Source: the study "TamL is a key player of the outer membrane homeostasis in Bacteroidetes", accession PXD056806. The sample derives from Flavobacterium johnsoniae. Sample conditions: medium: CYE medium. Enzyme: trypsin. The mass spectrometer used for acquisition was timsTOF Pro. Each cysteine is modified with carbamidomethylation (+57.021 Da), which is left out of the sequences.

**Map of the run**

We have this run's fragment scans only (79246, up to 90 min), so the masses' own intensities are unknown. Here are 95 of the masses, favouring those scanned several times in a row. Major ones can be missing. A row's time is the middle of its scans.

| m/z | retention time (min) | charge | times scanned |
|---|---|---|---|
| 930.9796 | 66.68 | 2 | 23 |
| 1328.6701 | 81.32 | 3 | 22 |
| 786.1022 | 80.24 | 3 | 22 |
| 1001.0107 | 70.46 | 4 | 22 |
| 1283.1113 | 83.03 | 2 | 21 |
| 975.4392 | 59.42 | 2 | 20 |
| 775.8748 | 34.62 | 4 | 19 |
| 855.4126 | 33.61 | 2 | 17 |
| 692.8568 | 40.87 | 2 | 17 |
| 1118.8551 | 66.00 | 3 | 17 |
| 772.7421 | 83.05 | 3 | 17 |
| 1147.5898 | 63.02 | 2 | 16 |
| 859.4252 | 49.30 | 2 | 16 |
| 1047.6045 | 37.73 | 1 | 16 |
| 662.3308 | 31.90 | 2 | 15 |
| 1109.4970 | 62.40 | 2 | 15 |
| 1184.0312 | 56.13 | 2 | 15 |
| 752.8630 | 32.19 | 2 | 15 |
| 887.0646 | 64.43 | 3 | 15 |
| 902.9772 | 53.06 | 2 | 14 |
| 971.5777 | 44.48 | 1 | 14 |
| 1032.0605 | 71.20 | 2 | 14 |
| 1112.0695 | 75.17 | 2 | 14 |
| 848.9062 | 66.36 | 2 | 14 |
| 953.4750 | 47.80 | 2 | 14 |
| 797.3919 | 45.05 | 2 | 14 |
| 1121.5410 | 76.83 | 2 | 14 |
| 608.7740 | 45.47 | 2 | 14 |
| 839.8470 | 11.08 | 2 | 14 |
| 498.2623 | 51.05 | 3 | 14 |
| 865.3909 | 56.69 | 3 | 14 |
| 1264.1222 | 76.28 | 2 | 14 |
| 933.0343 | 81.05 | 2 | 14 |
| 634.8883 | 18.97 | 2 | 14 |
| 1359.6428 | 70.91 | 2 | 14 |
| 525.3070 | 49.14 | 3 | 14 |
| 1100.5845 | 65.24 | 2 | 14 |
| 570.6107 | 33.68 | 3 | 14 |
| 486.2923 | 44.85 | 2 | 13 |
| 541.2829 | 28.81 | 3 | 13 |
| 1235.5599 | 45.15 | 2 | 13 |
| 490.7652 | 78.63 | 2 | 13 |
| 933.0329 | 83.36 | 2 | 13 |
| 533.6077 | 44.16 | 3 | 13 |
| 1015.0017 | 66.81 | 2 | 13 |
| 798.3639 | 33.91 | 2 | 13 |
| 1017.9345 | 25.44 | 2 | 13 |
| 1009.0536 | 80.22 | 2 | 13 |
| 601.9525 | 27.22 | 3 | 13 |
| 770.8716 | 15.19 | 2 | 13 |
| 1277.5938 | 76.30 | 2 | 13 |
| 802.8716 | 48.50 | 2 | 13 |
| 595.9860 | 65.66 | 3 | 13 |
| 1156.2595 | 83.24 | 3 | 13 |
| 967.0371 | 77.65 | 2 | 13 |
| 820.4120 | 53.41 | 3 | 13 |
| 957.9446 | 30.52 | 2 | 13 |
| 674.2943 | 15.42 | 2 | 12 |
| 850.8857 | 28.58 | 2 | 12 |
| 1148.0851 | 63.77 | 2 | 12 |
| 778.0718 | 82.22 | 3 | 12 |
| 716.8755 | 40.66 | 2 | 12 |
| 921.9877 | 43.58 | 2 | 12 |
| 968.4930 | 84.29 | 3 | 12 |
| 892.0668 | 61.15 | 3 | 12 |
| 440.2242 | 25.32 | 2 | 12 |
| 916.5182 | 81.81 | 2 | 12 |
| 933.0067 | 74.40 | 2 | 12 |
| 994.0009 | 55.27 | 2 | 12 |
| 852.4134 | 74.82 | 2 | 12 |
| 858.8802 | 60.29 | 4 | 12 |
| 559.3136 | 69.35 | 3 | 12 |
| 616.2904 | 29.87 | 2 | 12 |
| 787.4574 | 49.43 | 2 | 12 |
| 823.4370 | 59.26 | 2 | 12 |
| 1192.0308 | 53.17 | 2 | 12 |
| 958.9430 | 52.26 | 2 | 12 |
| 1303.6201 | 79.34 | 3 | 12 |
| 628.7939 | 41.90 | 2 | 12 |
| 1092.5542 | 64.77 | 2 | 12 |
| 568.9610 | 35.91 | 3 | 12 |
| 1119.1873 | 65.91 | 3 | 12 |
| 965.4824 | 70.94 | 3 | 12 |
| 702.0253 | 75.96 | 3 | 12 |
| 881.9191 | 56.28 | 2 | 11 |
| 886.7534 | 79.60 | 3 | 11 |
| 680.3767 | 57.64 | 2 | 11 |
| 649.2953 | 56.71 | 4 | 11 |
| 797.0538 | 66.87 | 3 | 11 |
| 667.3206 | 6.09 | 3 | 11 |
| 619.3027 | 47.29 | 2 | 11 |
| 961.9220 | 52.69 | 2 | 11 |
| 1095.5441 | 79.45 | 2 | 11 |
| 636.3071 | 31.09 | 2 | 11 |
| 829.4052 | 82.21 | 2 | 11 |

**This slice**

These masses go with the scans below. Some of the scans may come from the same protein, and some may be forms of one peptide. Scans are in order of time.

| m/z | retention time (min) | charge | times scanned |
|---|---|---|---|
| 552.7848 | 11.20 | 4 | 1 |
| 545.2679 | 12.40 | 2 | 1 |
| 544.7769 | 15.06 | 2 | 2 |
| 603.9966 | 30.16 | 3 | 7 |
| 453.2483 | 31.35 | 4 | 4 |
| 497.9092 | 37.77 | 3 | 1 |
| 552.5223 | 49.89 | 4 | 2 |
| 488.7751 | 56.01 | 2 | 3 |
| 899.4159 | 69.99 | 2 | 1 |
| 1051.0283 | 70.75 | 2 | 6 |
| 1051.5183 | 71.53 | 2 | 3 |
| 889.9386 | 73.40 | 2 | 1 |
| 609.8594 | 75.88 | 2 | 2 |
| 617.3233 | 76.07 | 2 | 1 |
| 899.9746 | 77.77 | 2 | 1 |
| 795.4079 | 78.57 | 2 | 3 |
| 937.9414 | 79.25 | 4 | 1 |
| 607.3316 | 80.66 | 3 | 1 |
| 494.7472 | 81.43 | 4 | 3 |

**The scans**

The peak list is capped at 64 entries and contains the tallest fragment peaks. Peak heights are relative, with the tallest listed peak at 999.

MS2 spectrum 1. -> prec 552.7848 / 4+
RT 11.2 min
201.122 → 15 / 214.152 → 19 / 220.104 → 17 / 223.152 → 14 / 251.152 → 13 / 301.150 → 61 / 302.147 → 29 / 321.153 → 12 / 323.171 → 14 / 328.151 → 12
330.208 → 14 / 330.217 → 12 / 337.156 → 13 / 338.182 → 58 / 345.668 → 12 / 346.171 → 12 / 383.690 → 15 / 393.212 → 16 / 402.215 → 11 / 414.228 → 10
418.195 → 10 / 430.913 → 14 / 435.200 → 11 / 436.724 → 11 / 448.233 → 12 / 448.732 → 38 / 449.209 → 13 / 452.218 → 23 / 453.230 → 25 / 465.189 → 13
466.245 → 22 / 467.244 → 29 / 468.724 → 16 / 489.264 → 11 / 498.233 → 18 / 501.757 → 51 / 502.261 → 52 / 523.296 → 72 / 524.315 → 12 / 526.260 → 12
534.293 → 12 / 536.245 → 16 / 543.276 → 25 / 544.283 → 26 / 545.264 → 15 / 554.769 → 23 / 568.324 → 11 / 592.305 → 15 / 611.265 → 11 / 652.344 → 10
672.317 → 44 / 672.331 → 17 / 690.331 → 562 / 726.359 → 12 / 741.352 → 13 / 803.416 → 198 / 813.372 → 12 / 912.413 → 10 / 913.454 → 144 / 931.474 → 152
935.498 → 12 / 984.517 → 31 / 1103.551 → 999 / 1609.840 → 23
Suggested sequence: none found

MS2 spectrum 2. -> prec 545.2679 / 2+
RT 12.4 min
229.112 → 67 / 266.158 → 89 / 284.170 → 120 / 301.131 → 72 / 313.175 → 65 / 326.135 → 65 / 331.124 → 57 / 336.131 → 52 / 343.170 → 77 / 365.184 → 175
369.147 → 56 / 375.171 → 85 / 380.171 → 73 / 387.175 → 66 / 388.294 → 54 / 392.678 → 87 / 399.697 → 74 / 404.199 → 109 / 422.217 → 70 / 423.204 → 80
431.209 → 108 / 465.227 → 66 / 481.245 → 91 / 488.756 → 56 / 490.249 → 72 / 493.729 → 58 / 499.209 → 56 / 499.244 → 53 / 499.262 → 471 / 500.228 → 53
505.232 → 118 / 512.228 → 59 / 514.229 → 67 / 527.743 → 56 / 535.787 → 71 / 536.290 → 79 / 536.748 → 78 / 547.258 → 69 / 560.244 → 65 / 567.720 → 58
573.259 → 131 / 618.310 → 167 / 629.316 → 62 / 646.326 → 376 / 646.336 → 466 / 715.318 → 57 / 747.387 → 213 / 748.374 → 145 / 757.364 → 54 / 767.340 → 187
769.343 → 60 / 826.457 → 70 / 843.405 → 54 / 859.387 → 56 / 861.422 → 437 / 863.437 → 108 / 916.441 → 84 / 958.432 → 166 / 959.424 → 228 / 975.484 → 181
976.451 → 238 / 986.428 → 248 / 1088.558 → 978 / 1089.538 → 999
Suggested sequence: LDNTFSAGHK
Conf.: secure
Other candidates: none
Explained peaks:
- y2, 284.170
- b3-NH3, 326.135
- DNT internal, 331.124
- y7-H2O²⁺, 365.184
- y8-H2O²⁺, 422.217
- y8²⁺, 431.209
- y5-H2O, 481.245
- y5, 499.262
- p-NH3²⁺, 536.748
- b5-H2O, 573.259
- y6-NH3, 629.316
- y6, 646.326
- y7, 747.387
- y8-H2O, 843.405
- y8, 861.422
- y9-H2O, 958.432
- y9-NH3, 959.424
- y9, 976.451
- p, 1089.538

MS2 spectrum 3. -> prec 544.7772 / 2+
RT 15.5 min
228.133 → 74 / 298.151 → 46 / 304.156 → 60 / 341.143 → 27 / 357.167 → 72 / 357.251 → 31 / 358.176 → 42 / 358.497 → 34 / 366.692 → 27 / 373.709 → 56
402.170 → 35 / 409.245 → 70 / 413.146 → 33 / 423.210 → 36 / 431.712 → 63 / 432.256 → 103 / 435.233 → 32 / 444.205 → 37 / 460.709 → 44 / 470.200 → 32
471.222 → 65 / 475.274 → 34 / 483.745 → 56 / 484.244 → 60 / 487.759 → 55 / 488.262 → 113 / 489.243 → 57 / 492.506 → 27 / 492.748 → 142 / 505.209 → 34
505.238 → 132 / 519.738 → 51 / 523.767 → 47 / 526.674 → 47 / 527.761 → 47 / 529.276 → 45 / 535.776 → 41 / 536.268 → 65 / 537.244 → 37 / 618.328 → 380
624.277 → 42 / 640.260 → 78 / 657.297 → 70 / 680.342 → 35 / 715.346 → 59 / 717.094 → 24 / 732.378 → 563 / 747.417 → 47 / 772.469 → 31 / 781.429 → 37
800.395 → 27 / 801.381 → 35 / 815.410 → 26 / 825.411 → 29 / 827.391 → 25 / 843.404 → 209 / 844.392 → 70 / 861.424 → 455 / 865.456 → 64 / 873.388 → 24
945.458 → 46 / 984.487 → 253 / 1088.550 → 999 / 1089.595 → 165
Suggested sequence: NIENWKER
Conf.: secure
Other candidates: none
Explained peaks:
- b2, 228.133
- y2, 304.156
- y5-NH3²⁺, 358.176
- y5²⁺, 366.692
- y3, 432.256
- b4, 471.222
- y7²⁺, 487.759
- p-H2O²⁺, 535.776
- p-NH3²⁺, 536.268
- y4, 618.328
- b5, 657.297
- y5-NH3, 715.346
- y5, 732.378
- y6-H2O, 843.404
- y6-NH3, 844.392
- y6, 861.424
- p, 1088.550

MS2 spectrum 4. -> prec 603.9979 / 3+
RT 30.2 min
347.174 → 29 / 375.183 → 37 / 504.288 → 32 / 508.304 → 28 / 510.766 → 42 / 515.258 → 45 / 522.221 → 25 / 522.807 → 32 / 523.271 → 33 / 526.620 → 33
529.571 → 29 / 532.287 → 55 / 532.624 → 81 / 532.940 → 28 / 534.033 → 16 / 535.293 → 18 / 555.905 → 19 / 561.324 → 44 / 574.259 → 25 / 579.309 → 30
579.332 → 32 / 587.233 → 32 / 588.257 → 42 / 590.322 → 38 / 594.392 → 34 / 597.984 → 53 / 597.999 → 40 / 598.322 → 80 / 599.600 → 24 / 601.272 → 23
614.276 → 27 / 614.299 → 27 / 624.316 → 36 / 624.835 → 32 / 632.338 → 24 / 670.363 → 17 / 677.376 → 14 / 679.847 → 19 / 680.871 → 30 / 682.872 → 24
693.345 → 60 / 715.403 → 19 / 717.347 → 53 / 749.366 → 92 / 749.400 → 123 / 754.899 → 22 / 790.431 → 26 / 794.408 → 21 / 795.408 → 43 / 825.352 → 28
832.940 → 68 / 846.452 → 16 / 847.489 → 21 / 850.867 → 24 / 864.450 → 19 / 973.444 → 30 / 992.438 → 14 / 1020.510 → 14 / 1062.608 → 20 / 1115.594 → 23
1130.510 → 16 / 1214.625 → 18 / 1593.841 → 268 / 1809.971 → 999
Suggested sequence: SKPHLNIGTIGHVDHGK
Conf.: probable
Other candidates: none
Explained peaks:
- y7²⁺, 375.183
- y10²⁺, 510.766
- y15³⁺, 532.287
- y15³⁺ iso1, 532.624
- p-H2O³⁺, 597.999
- p-NH3³⁺, 598.322
- y12²⁺, 624.316
- b6, 677.376
- y13²⁺, 680.871
- y7, 749.366
- y14²⁺, 749.400
- b15-NH3²⁺, 795.408
- b8, 847.489
- y10, 1020.510
- y11-H2O, 1115.594
- p, 1809.971

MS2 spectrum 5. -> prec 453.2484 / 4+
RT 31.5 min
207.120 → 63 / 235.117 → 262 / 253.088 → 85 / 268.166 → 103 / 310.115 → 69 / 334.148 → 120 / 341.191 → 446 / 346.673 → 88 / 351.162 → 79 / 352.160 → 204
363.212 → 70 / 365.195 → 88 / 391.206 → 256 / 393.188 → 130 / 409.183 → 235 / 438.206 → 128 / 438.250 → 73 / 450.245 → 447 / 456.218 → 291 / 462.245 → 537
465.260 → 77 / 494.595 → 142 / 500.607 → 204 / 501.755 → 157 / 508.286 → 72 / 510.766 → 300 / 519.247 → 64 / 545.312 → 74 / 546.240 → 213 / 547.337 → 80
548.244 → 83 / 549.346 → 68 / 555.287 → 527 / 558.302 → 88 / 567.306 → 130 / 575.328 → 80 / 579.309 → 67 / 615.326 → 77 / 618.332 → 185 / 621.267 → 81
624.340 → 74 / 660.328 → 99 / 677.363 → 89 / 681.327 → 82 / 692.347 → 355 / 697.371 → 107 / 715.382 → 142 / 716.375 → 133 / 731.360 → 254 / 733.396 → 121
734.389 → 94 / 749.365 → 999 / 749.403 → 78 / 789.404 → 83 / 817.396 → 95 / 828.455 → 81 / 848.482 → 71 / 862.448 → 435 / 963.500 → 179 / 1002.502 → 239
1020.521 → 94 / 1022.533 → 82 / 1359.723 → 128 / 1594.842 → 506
Same neutral mass as scan 4, at another charge. Shared peaks include that scan's b6, y7, y10, y10²⁺ and y14²⁺.
Suggested sequence: SKPHLNIGTIGHVDHGK
Conf.: secure
Other candidates: none
Explained peaks:
- PH internal, 235.117
- DHG internal, 310.115
- y3, 341.191
- y6²⁺, 346.673
- HVD internal, 352.160
- KPH internal, 363.212
- HLN internal, 365.195
- GHVD internal, 409.183
- y4-H2O, 438.206
- b4, 450.245
- y4, 456.218
- PHLN internal, 462.245
- y10-H2O²⁺, 501.755
- y10²⁺, 510.766
- b5-H2O, 545.312
- y5, 555.287
- y11-H2O²⁺, 558.302
- y11²⁺, 567.306
- PHLNI internal, 575.328
- y12-H2O²⁺, 615.326
- b6, 677.363
- y6, 692.347
- y7-H2O, 731.360
- y7, 749.365
- y14²⁺, 749.403
- y15-NH3²⁺, 789.404
- y8, 862.448
- y9, 963.500
- y10-H2O, 1002.502
- y10, 1020.521
- y15, 1594.842

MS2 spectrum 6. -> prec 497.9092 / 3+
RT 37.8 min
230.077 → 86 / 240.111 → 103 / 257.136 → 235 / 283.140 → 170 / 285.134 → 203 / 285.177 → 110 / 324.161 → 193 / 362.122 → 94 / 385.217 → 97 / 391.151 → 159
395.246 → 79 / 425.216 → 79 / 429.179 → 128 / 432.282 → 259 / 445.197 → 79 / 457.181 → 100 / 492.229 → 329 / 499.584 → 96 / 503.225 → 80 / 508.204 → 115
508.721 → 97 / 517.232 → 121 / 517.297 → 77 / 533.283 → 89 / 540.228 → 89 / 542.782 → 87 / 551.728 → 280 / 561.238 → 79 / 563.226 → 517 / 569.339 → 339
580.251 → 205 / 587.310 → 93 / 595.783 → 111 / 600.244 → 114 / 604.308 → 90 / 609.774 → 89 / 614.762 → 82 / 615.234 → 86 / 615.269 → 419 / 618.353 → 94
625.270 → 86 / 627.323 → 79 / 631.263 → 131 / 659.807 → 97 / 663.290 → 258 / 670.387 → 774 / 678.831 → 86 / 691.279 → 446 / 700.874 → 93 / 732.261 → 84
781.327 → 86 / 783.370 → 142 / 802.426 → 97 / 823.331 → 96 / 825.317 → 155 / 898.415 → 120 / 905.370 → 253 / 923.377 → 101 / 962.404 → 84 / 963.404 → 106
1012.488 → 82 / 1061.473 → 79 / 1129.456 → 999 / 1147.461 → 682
Suggested sequence: HFYDQMTHSVVK
Conf.: secure
Other candidates: none
Explained peaks:
- a2, 257.136
- b2, 285.134
- y5²⁺, 285.177
- THSV internal, 425.216
- y4, 432.282
- p-NH3³⁺, 492.229
- b4, 563.226
- y5, 569.339
- y10-NH3²⁺, 595.783
- b10-H2O²⁺, 614.762
- a5, 663.290
- y6, 670.387
- b5, 691.279
- b7-H2O, 905.370
- b7, 923.377
- b9-H2O, 1129.456
- b9, 1147.461

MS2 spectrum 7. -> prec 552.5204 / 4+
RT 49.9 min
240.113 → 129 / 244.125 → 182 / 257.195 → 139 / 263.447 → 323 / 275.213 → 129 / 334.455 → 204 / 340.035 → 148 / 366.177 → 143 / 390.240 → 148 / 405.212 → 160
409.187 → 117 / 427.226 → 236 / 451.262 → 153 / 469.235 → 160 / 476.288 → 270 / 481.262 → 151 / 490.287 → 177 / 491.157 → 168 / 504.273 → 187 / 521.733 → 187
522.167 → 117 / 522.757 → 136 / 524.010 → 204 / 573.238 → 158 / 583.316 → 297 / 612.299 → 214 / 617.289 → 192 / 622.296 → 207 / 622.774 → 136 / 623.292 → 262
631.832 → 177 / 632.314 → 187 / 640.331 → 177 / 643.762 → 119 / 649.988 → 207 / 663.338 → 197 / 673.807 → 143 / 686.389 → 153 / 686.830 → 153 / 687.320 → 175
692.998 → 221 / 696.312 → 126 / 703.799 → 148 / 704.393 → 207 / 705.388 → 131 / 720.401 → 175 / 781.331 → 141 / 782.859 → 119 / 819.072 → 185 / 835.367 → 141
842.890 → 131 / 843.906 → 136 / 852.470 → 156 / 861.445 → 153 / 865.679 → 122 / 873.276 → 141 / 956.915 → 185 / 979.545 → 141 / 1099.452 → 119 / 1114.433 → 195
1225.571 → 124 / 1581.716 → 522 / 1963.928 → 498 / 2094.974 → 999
Suggested sequence: none found

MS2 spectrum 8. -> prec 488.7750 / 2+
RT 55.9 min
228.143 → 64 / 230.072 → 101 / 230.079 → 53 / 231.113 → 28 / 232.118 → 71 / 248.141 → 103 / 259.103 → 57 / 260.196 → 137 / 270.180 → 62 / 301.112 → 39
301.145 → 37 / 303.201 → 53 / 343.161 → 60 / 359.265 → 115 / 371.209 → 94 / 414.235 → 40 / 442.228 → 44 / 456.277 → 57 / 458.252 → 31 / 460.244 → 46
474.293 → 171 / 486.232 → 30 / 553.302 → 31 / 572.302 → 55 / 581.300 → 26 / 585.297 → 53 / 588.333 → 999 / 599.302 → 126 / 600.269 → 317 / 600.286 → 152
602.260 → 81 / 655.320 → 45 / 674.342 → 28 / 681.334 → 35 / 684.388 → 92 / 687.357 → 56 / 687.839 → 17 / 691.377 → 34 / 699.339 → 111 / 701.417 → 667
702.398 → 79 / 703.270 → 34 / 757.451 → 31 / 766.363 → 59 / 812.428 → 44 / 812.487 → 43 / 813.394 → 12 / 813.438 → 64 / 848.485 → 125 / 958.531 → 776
Suggested sequence: QFINDVLK
Conf.: secure
Other candidates: none
Explained peaks:
- a2, 248.141
- b2-NH3, 259.103
- y2, 260.196
- IND internal, 343.161
- y3, 359.265
- b3-H2O, 371.209
- INDV internal, 442.228
- y4-H2O, 456.277
- y4, 474.293
- b4-NH3, 486.232
- y5, 588.333
- y6-NH3, 684.388
- b6-H2O, 699.339
- y6, 701.417
- b7-H2O, 812.428
- y7, 848.485

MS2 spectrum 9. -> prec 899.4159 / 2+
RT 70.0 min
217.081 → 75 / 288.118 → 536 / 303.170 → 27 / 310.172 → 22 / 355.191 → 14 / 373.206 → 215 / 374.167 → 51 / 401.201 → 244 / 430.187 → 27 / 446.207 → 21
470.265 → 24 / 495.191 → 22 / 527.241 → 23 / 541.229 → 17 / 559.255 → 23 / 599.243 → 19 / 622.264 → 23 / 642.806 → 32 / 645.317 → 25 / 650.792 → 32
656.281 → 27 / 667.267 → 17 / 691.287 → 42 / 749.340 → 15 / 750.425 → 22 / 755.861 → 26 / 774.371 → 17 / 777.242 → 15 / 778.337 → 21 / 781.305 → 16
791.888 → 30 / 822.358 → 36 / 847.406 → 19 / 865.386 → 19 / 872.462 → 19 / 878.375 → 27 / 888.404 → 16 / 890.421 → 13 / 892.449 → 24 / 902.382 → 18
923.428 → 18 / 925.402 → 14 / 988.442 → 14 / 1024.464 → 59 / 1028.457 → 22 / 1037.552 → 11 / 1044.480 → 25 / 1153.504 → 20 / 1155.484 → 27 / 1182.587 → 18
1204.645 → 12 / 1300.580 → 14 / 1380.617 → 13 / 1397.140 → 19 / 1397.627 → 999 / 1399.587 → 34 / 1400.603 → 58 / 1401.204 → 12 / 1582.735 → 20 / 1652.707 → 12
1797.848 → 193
Suggested sequence: SEAIPFETTDSFYYK
Conf.: secure
Other candidates: none
Explained peaks:
- b2, 217.081
- b3, 288.118
- y2, 310.172
- a4, 373.206
- b4, 401.201
- b6, 645.317
- y10²⁺, 650.792
- y12²⁺, 755.861
- b7, 774.371
- y6, 822.358
- p-H2O²⁺, 890.421
- y7, 923.428
- y8, 1024.464
- y9, 1153.504
- y10, 1300.580
- y11-NH3, 1380.617
- y11, 1397.627

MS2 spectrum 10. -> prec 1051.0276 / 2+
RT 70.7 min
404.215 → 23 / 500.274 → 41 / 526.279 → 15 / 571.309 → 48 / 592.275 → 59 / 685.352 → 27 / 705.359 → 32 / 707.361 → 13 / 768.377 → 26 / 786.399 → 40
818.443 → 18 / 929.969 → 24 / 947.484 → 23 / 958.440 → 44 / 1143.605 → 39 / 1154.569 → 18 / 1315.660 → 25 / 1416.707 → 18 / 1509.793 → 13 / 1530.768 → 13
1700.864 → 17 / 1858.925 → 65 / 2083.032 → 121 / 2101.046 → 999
Suggested sequence: IETGVANTGDPVEIIGMGAEK
Conf.: secure
Other candidates: none
Explained peaks:
- y4, 404.215
- b5, 500.274
- b6, 571.309
- y6, 592.275
- b7, 685.352
- y7, 705.359
- b8, 786.399
- y8, 818.443
- y19²⁺, 929.969
- y9, 947.484
- b10, 958.440
- y11, 1143.605
- b12, 1154.569
- y13, 1315.660
- y14, 1416.707
- b15, 1509.793
- y15, 1530.768
- y17, 1700.864
- y19, 1858.925
- p, 2101.046

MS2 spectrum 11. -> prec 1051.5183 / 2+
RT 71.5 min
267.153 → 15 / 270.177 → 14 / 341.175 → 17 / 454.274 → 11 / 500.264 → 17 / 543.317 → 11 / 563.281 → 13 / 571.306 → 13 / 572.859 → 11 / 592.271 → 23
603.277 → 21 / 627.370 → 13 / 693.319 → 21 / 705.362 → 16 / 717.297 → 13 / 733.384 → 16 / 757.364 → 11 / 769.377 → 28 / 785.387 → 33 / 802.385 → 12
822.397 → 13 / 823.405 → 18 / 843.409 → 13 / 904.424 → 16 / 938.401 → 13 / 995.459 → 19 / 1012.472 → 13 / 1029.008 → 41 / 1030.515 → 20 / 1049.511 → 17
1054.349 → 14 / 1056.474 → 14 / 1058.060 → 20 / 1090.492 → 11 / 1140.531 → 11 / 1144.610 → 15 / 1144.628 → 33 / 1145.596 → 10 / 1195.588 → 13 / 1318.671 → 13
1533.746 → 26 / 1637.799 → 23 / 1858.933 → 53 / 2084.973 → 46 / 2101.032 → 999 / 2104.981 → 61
Suggested sequence: IETGVAN[Deamidated]TGDPVEIIGMGAEK
Conf.: outside chance
Other candidates: IETGVANTGDPVEIIGMGAEK as its M+1 isotope (outside chance)
A deamidated peptide is hard to tell from a heavier isotope of the unmodified one.
Explained peaks for the leading candidate:
- b5, 500.264
- b6, 571.306
- y6, 592.271
- y7, 705.362
- y15-H2O²⁺, 757.364
- b8-H2O, 769.377
- b11, 1056.474

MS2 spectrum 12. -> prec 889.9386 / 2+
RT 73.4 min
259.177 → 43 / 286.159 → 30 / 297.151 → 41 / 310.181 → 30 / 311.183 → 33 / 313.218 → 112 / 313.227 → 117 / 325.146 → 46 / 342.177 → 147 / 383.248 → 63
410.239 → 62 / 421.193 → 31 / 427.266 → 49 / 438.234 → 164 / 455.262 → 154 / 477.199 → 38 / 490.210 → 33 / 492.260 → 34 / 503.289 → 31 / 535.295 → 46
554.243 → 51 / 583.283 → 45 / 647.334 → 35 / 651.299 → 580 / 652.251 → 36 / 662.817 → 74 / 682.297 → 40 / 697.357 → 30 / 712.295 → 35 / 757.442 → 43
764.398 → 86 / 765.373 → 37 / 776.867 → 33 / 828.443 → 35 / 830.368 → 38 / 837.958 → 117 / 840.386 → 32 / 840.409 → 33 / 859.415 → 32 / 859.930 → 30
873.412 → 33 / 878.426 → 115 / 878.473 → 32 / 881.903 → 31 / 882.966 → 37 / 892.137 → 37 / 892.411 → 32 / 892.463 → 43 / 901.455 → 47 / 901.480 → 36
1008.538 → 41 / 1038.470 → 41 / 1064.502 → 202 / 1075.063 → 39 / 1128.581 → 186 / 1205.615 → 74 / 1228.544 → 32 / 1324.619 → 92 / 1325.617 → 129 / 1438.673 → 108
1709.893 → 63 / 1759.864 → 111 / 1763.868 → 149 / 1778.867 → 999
Suggested sequence: LGGLNPYWNIPDEYK
Conf.: secure
Other candidates: none
Explained peaks:
- y2, 310.181
- GGLN internal, 342.177
- a5, 427.266
- b5-NH3, 438.234
- b5, 455.262
- b6-NH3, 535.295
- y4, 554.243
- y5, 651.299
- y10²⁺, 662.817
- b7-H2O, 697.357
- y7, 878.426
- b8, 901.455
- y8, 1064.502
- b10, 1128.581
- y10, 1324.619
- y10 iso1, 1325.617
- y11, 1438.673
- p, 1778.867

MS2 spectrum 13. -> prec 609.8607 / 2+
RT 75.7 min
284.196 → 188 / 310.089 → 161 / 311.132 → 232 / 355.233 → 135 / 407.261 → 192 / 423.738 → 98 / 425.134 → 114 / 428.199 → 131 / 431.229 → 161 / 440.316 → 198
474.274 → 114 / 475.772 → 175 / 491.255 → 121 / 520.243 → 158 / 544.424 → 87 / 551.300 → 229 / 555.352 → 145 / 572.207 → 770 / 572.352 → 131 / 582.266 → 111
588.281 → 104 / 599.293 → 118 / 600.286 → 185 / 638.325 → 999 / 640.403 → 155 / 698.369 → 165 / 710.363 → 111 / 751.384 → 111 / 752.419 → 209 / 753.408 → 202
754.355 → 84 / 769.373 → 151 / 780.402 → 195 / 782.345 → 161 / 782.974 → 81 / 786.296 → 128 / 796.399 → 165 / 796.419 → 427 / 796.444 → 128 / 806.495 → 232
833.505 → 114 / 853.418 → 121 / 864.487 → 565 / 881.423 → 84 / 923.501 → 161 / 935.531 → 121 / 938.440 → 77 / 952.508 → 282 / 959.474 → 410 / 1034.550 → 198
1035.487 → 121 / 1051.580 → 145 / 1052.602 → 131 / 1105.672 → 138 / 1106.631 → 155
Suggested sequence: IGIAIISSFAAR
Conf.: probable
Other candidates: none
Explained peaks:
- b3, 284.196
- b4, 355.233
- y6, 638.325
- y8, 864.487
- y9, 935.531

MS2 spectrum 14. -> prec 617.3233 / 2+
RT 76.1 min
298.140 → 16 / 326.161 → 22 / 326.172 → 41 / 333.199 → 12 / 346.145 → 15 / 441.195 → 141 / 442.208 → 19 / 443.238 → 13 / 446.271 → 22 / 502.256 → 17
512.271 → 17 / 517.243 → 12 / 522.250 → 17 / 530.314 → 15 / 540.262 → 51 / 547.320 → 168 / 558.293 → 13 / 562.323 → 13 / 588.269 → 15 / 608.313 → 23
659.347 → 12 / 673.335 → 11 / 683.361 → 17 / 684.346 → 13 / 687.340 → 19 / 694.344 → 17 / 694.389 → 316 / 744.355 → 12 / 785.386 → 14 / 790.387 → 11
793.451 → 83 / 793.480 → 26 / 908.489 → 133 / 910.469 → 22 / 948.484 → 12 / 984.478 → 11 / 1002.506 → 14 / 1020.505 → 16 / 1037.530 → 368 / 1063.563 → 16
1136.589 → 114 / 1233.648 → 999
Suggested sequence: PVEDVFTITGR
Conf.: secure
Other candidates: none
Explained peaks:
- b3, 326.172
- b4, 441.195
- y4, 446.271
- a5, 512.271
- b5-H2O, 522.250
- b5, 540.262
- y5, 547.320
- p-H2O²⁺, 608.313
- b6, 687.340
- y6, 694.389
- y7, 793.451
- y8, 908.489
- b9, 1002.506
- y9-NH3, 1020.505
- y9, 1037.530
- y10, 1136.589
- p, 1233.648

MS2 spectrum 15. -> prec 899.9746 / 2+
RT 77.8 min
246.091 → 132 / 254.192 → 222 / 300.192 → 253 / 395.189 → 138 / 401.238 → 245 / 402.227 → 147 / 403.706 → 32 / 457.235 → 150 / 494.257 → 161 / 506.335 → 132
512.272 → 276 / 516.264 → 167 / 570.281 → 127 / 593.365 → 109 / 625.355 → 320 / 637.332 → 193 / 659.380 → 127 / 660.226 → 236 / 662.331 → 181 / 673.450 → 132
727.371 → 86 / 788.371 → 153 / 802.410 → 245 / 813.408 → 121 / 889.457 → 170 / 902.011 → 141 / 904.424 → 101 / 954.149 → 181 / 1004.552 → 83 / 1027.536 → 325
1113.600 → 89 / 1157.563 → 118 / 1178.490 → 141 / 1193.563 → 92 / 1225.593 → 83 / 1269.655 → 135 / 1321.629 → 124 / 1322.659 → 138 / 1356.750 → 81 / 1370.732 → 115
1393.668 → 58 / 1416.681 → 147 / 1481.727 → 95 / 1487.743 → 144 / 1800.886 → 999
Suggested sequence: VTVETLETLQLDYFK
Conf.: probable
Other candidates: none
Explained peaks:
- b3, 300.192
- y3, 457.235
- b5-H2O, 512.272
- y9-NH3²⁺, 570.281
- b6-H2O, 625.355
- y6, 813.408
- y8, 1027.536
- y10, 1269.655
- y11, 1370.732
- y12-H2O, 1481.727
- b13-H2O, 1487.743

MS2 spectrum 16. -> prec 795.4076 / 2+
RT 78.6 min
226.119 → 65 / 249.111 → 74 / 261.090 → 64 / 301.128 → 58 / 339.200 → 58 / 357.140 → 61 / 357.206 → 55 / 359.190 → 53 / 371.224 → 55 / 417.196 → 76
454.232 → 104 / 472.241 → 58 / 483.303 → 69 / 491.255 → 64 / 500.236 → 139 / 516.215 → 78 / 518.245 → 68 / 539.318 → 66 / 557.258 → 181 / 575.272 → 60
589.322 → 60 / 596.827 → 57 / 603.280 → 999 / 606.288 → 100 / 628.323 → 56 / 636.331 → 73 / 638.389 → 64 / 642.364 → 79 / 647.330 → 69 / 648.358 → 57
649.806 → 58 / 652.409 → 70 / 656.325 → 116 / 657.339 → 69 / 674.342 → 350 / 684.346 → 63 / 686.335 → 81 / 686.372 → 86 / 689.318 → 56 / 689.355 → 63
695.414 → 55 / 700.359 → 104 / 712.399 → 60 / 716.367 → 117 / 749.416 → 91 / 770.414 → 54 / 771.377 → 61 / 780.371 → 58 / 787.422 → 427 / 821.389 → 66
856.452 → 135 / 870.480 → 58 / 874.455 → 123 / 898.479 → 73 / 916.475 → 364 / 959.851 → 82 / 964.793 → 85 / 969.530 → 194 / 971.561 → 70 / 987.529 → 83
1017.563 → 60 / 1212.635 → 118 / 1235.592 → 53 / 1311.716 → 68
Suggested sequence: TTDVTGVISLPAGVEM
Conf.: secure
Other candidates: none
Explained peaks:
- PAG internal, 226.119
- y2-H2O, 261.090
- LPAG internal, 339.200
- b4, 417.196
- PAGVE internal, 454.232
- b5-H2O, 500.236
- b5, 518.245
- b6-H2O, 557.258
- b6, 575.272
- y6, 603.280
- b7-H2O, 656.325
- b7, 674.342
- y7, 716.367
- b8, 787.422
- b9-H2O, 856.452
- b9, 874.455
- y9-H2O, 898.479
- y9, 916.475
- b10-H2O, 969.530
- b10, 987.529
- b13, 1212.635
- b14, 1311.716

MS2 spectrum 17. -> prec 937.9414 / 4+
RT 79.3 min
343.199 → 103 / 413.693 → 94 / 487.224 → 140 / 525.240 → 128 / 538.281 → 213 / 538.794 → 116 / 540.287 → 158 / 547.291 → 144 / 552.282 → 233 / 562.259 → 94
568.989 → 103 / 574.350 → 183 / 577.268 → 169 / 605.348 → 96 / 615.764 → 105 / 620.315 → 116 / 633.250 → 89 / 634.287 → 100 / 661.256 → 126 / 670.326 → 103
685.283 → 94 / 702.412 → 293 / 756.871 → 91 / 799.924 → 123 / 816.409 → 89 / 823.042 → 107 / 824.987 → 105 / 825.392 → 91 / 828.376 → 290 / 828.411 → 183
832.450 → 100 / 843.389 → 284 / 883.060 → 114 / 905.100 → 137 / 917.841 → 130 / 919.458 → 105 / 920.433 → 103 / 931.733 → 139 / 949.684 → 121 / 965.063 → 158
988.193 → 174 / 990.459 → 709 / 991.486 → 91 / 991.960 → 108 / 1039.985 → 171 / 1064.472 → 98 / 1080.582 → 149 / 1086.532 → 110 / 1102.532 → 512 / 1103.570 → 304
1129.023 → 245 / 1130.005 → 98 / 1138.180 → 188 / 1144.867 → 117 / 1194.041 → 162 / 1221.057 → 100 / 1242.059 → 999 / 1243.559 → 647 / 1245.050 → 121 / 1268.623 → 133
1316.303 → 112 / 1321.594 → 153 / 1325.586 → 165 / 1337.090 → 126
Suggested sequence: VETHTFQFLYPEGDEFHFMNAETFEQISLNK
Conf.: probable
Other candidates: none
Explained peaks:
- y6-NH3²⁺, 343.199
- b7-NH3²⁺, 413.693
- b8-NH3²⁺, 487.224
- y9²⁺, 540.287
- b9²⁺, 552.282
- y5, 574.350
- y6, 702.412
- b7-H2O, 825.392
- y21³⁺, 828.376
- b7, 843.389
- y23³⁺, 920.433
- b8, 990.459
- b9-NH3, 1086.532
- b9, 1103.570
- y19²⁺, 1129.023
- y21²⁺, 1242.059

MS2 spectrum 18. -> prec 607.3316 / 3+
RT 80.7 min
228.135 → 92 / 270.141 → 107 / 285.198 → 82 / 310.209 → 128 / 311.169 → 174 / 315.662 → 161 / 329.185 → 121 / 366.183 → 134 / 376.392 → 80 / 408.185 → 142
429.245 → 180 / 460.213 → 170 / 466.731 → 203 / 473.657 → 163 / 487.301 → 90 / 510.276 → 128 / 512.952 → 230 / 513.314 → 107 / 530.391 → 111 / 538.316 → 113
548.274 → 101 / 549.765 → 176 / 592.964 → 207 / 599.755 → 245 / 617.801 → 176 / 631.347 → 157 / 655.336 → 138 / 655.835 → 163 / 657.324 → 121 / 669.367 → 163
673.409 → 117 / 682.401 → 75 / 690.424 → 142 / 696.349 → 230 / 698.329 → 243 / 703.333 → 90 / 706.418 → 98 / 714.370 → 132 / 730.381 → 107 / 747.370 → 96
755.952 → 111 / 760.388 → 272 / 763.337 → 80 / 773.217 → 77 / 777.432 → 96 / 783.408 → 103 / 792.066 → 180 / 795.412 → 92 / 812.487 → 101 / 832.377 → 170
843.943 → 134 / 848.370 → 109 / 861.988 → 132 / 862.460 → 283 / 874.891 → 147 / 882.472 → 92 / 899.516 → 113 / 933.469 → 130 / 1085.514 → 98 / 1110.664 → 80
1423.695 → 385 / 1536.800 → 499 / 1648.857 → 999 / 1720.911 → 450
Suggested sequence: VALLNTLYHVFCLEK
Conf.: secure
Other candidates: none
Explained peaks:
- LNT internal, 329.185
- y7²⁺, 466.731
- y8²⁺, 548.274
- y10²⁺, 655.336
- y10²⁺ iso1, 655.835
- y5, 696.349
- y12-NH3²⁺, 760.388
- y6, 795.412
- y11, 1423.695
- y12, 1536.800
- y14, 1720.911

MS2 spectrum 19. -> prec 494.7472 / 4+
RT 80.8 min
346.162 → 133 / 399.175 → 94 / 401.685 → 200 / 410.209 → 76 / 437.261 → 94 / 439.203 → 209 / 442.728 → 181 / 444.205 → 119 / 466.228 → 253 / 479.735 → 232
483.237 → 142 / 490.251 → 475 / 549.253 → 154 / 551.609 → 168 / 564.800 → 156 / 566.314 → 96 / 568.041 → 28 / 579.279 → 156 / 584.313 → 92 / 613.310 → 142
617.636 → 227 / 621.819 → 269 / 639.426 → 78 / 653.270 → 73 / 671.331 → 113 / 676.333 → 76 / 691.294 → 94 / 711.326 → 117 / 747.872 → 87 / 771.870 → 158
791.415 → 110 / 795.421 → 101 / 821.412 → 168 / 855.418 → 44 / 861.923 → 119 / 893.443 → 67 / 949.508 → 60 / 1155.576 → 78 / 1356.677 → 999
Suggested sequence: HTPFHNNYRPQFYVR
Conf.: probable
Other candidates: none
Explained peaks:
- FHN internal, 399.175
- FYV internal, 410.209
- b4, 483.237
- p-H2O⁴⁺, 490.251
- y8²⁺, 564.800
- y4, 584.313
- y9-NH3²⁺, 613.310
- y9²⁺, 621.819
- y10, 1356.677

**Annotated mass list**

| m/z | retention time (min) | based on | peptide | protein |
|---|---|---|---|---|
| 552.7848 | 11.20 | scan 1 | unknown | - |
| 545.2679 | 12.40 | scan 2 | LDNTFSAGHK | efp |
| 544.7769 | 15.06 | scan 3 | NIENWKER | Ferrous iron transport protein B (A0A1M5RGG4) |
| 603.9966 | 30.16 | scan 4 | SKPHLNIGTIGHVDHGK | tuf |
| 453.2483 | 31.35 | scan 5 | SKPHLNIGTIGHVDHGK | tuf |
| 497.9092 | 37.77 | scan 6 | HFYDQMTHSVVK | LETM1-like protein (A0A1M6XAK3) |
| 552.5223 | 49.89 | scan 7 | unknown | - |
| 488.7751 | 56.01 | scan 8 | QFINDVLK | Ferrous iron transport protein B (A0A1M5RGG4) |
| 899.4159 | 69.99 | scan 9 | SEAIPFETTDSFYYK | LETM1-like protein (A0A1M6XAK3) |
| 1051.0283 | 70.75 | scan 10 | IETGVANTGDPVEIIGMGAEK | tuf |
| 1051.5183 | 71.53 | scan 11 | IETGVAN[Deamidated]TGDPVEIIGMGAEK (only a guess) | tuf, if the peptide is right |
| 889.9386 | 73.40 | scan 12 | LGGLNPYWNIPDEYK | sprC |
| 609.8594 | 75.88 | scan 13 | IGIAIISSFAAR | Ferrous iron transport protein B (A0A1M5RGG4) |
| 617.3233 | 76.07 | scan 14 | PVEDVFTITGR | tuf |
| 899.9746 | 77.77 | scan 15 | VTVETLETLQLDYFK | LETM1-like protein (A0A1M6XAK3) |
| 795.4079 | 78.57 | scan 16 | TTDVTGVISLPAGVEM | tuf |
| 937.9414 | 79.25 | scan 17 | VETHTFQFLYPEGDEFHFMNAETFEQISLNK | efp |
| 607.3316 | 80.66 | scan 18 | VALLNTLYHVFCLEK | LETM1-like protein (A0A1M6XAK3) |
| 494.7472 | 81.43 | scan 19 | HTPFHNNYRPQFYVR | tuf |

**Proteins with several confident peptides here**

- Scans 2 and 17: 2 peptides of Elongation factor P (efp, A5FFT9). These scans cover residues 50-59 and 65-95 of its 188 residues.
- Scans 3, 8 and 13: 3 peptides of Ferrous iron transport protein B (SAMN05444388_108139, A0A1M5RGG4). These scans cover residues 245-252, 403-410 and 591-602 of its 699 residues.
- Scans 4, 5, 10, 14, 16 and 19: 5 peptides of Elongation factor Tu (tuf, A5FIJ9). These scans cover residues 9-25, 214-224, 232-252 and 321-351 of its 395 residues. Scan 11 may belong here too.
- Scans 6, 9, 15 and 18: 4 peptides of LETM1-like protein (SAMN05444388_102318, A0A1M6XAK3). These scans cover residues 20-34, 67-81, 214-228 and 301-312 of its 400 residues.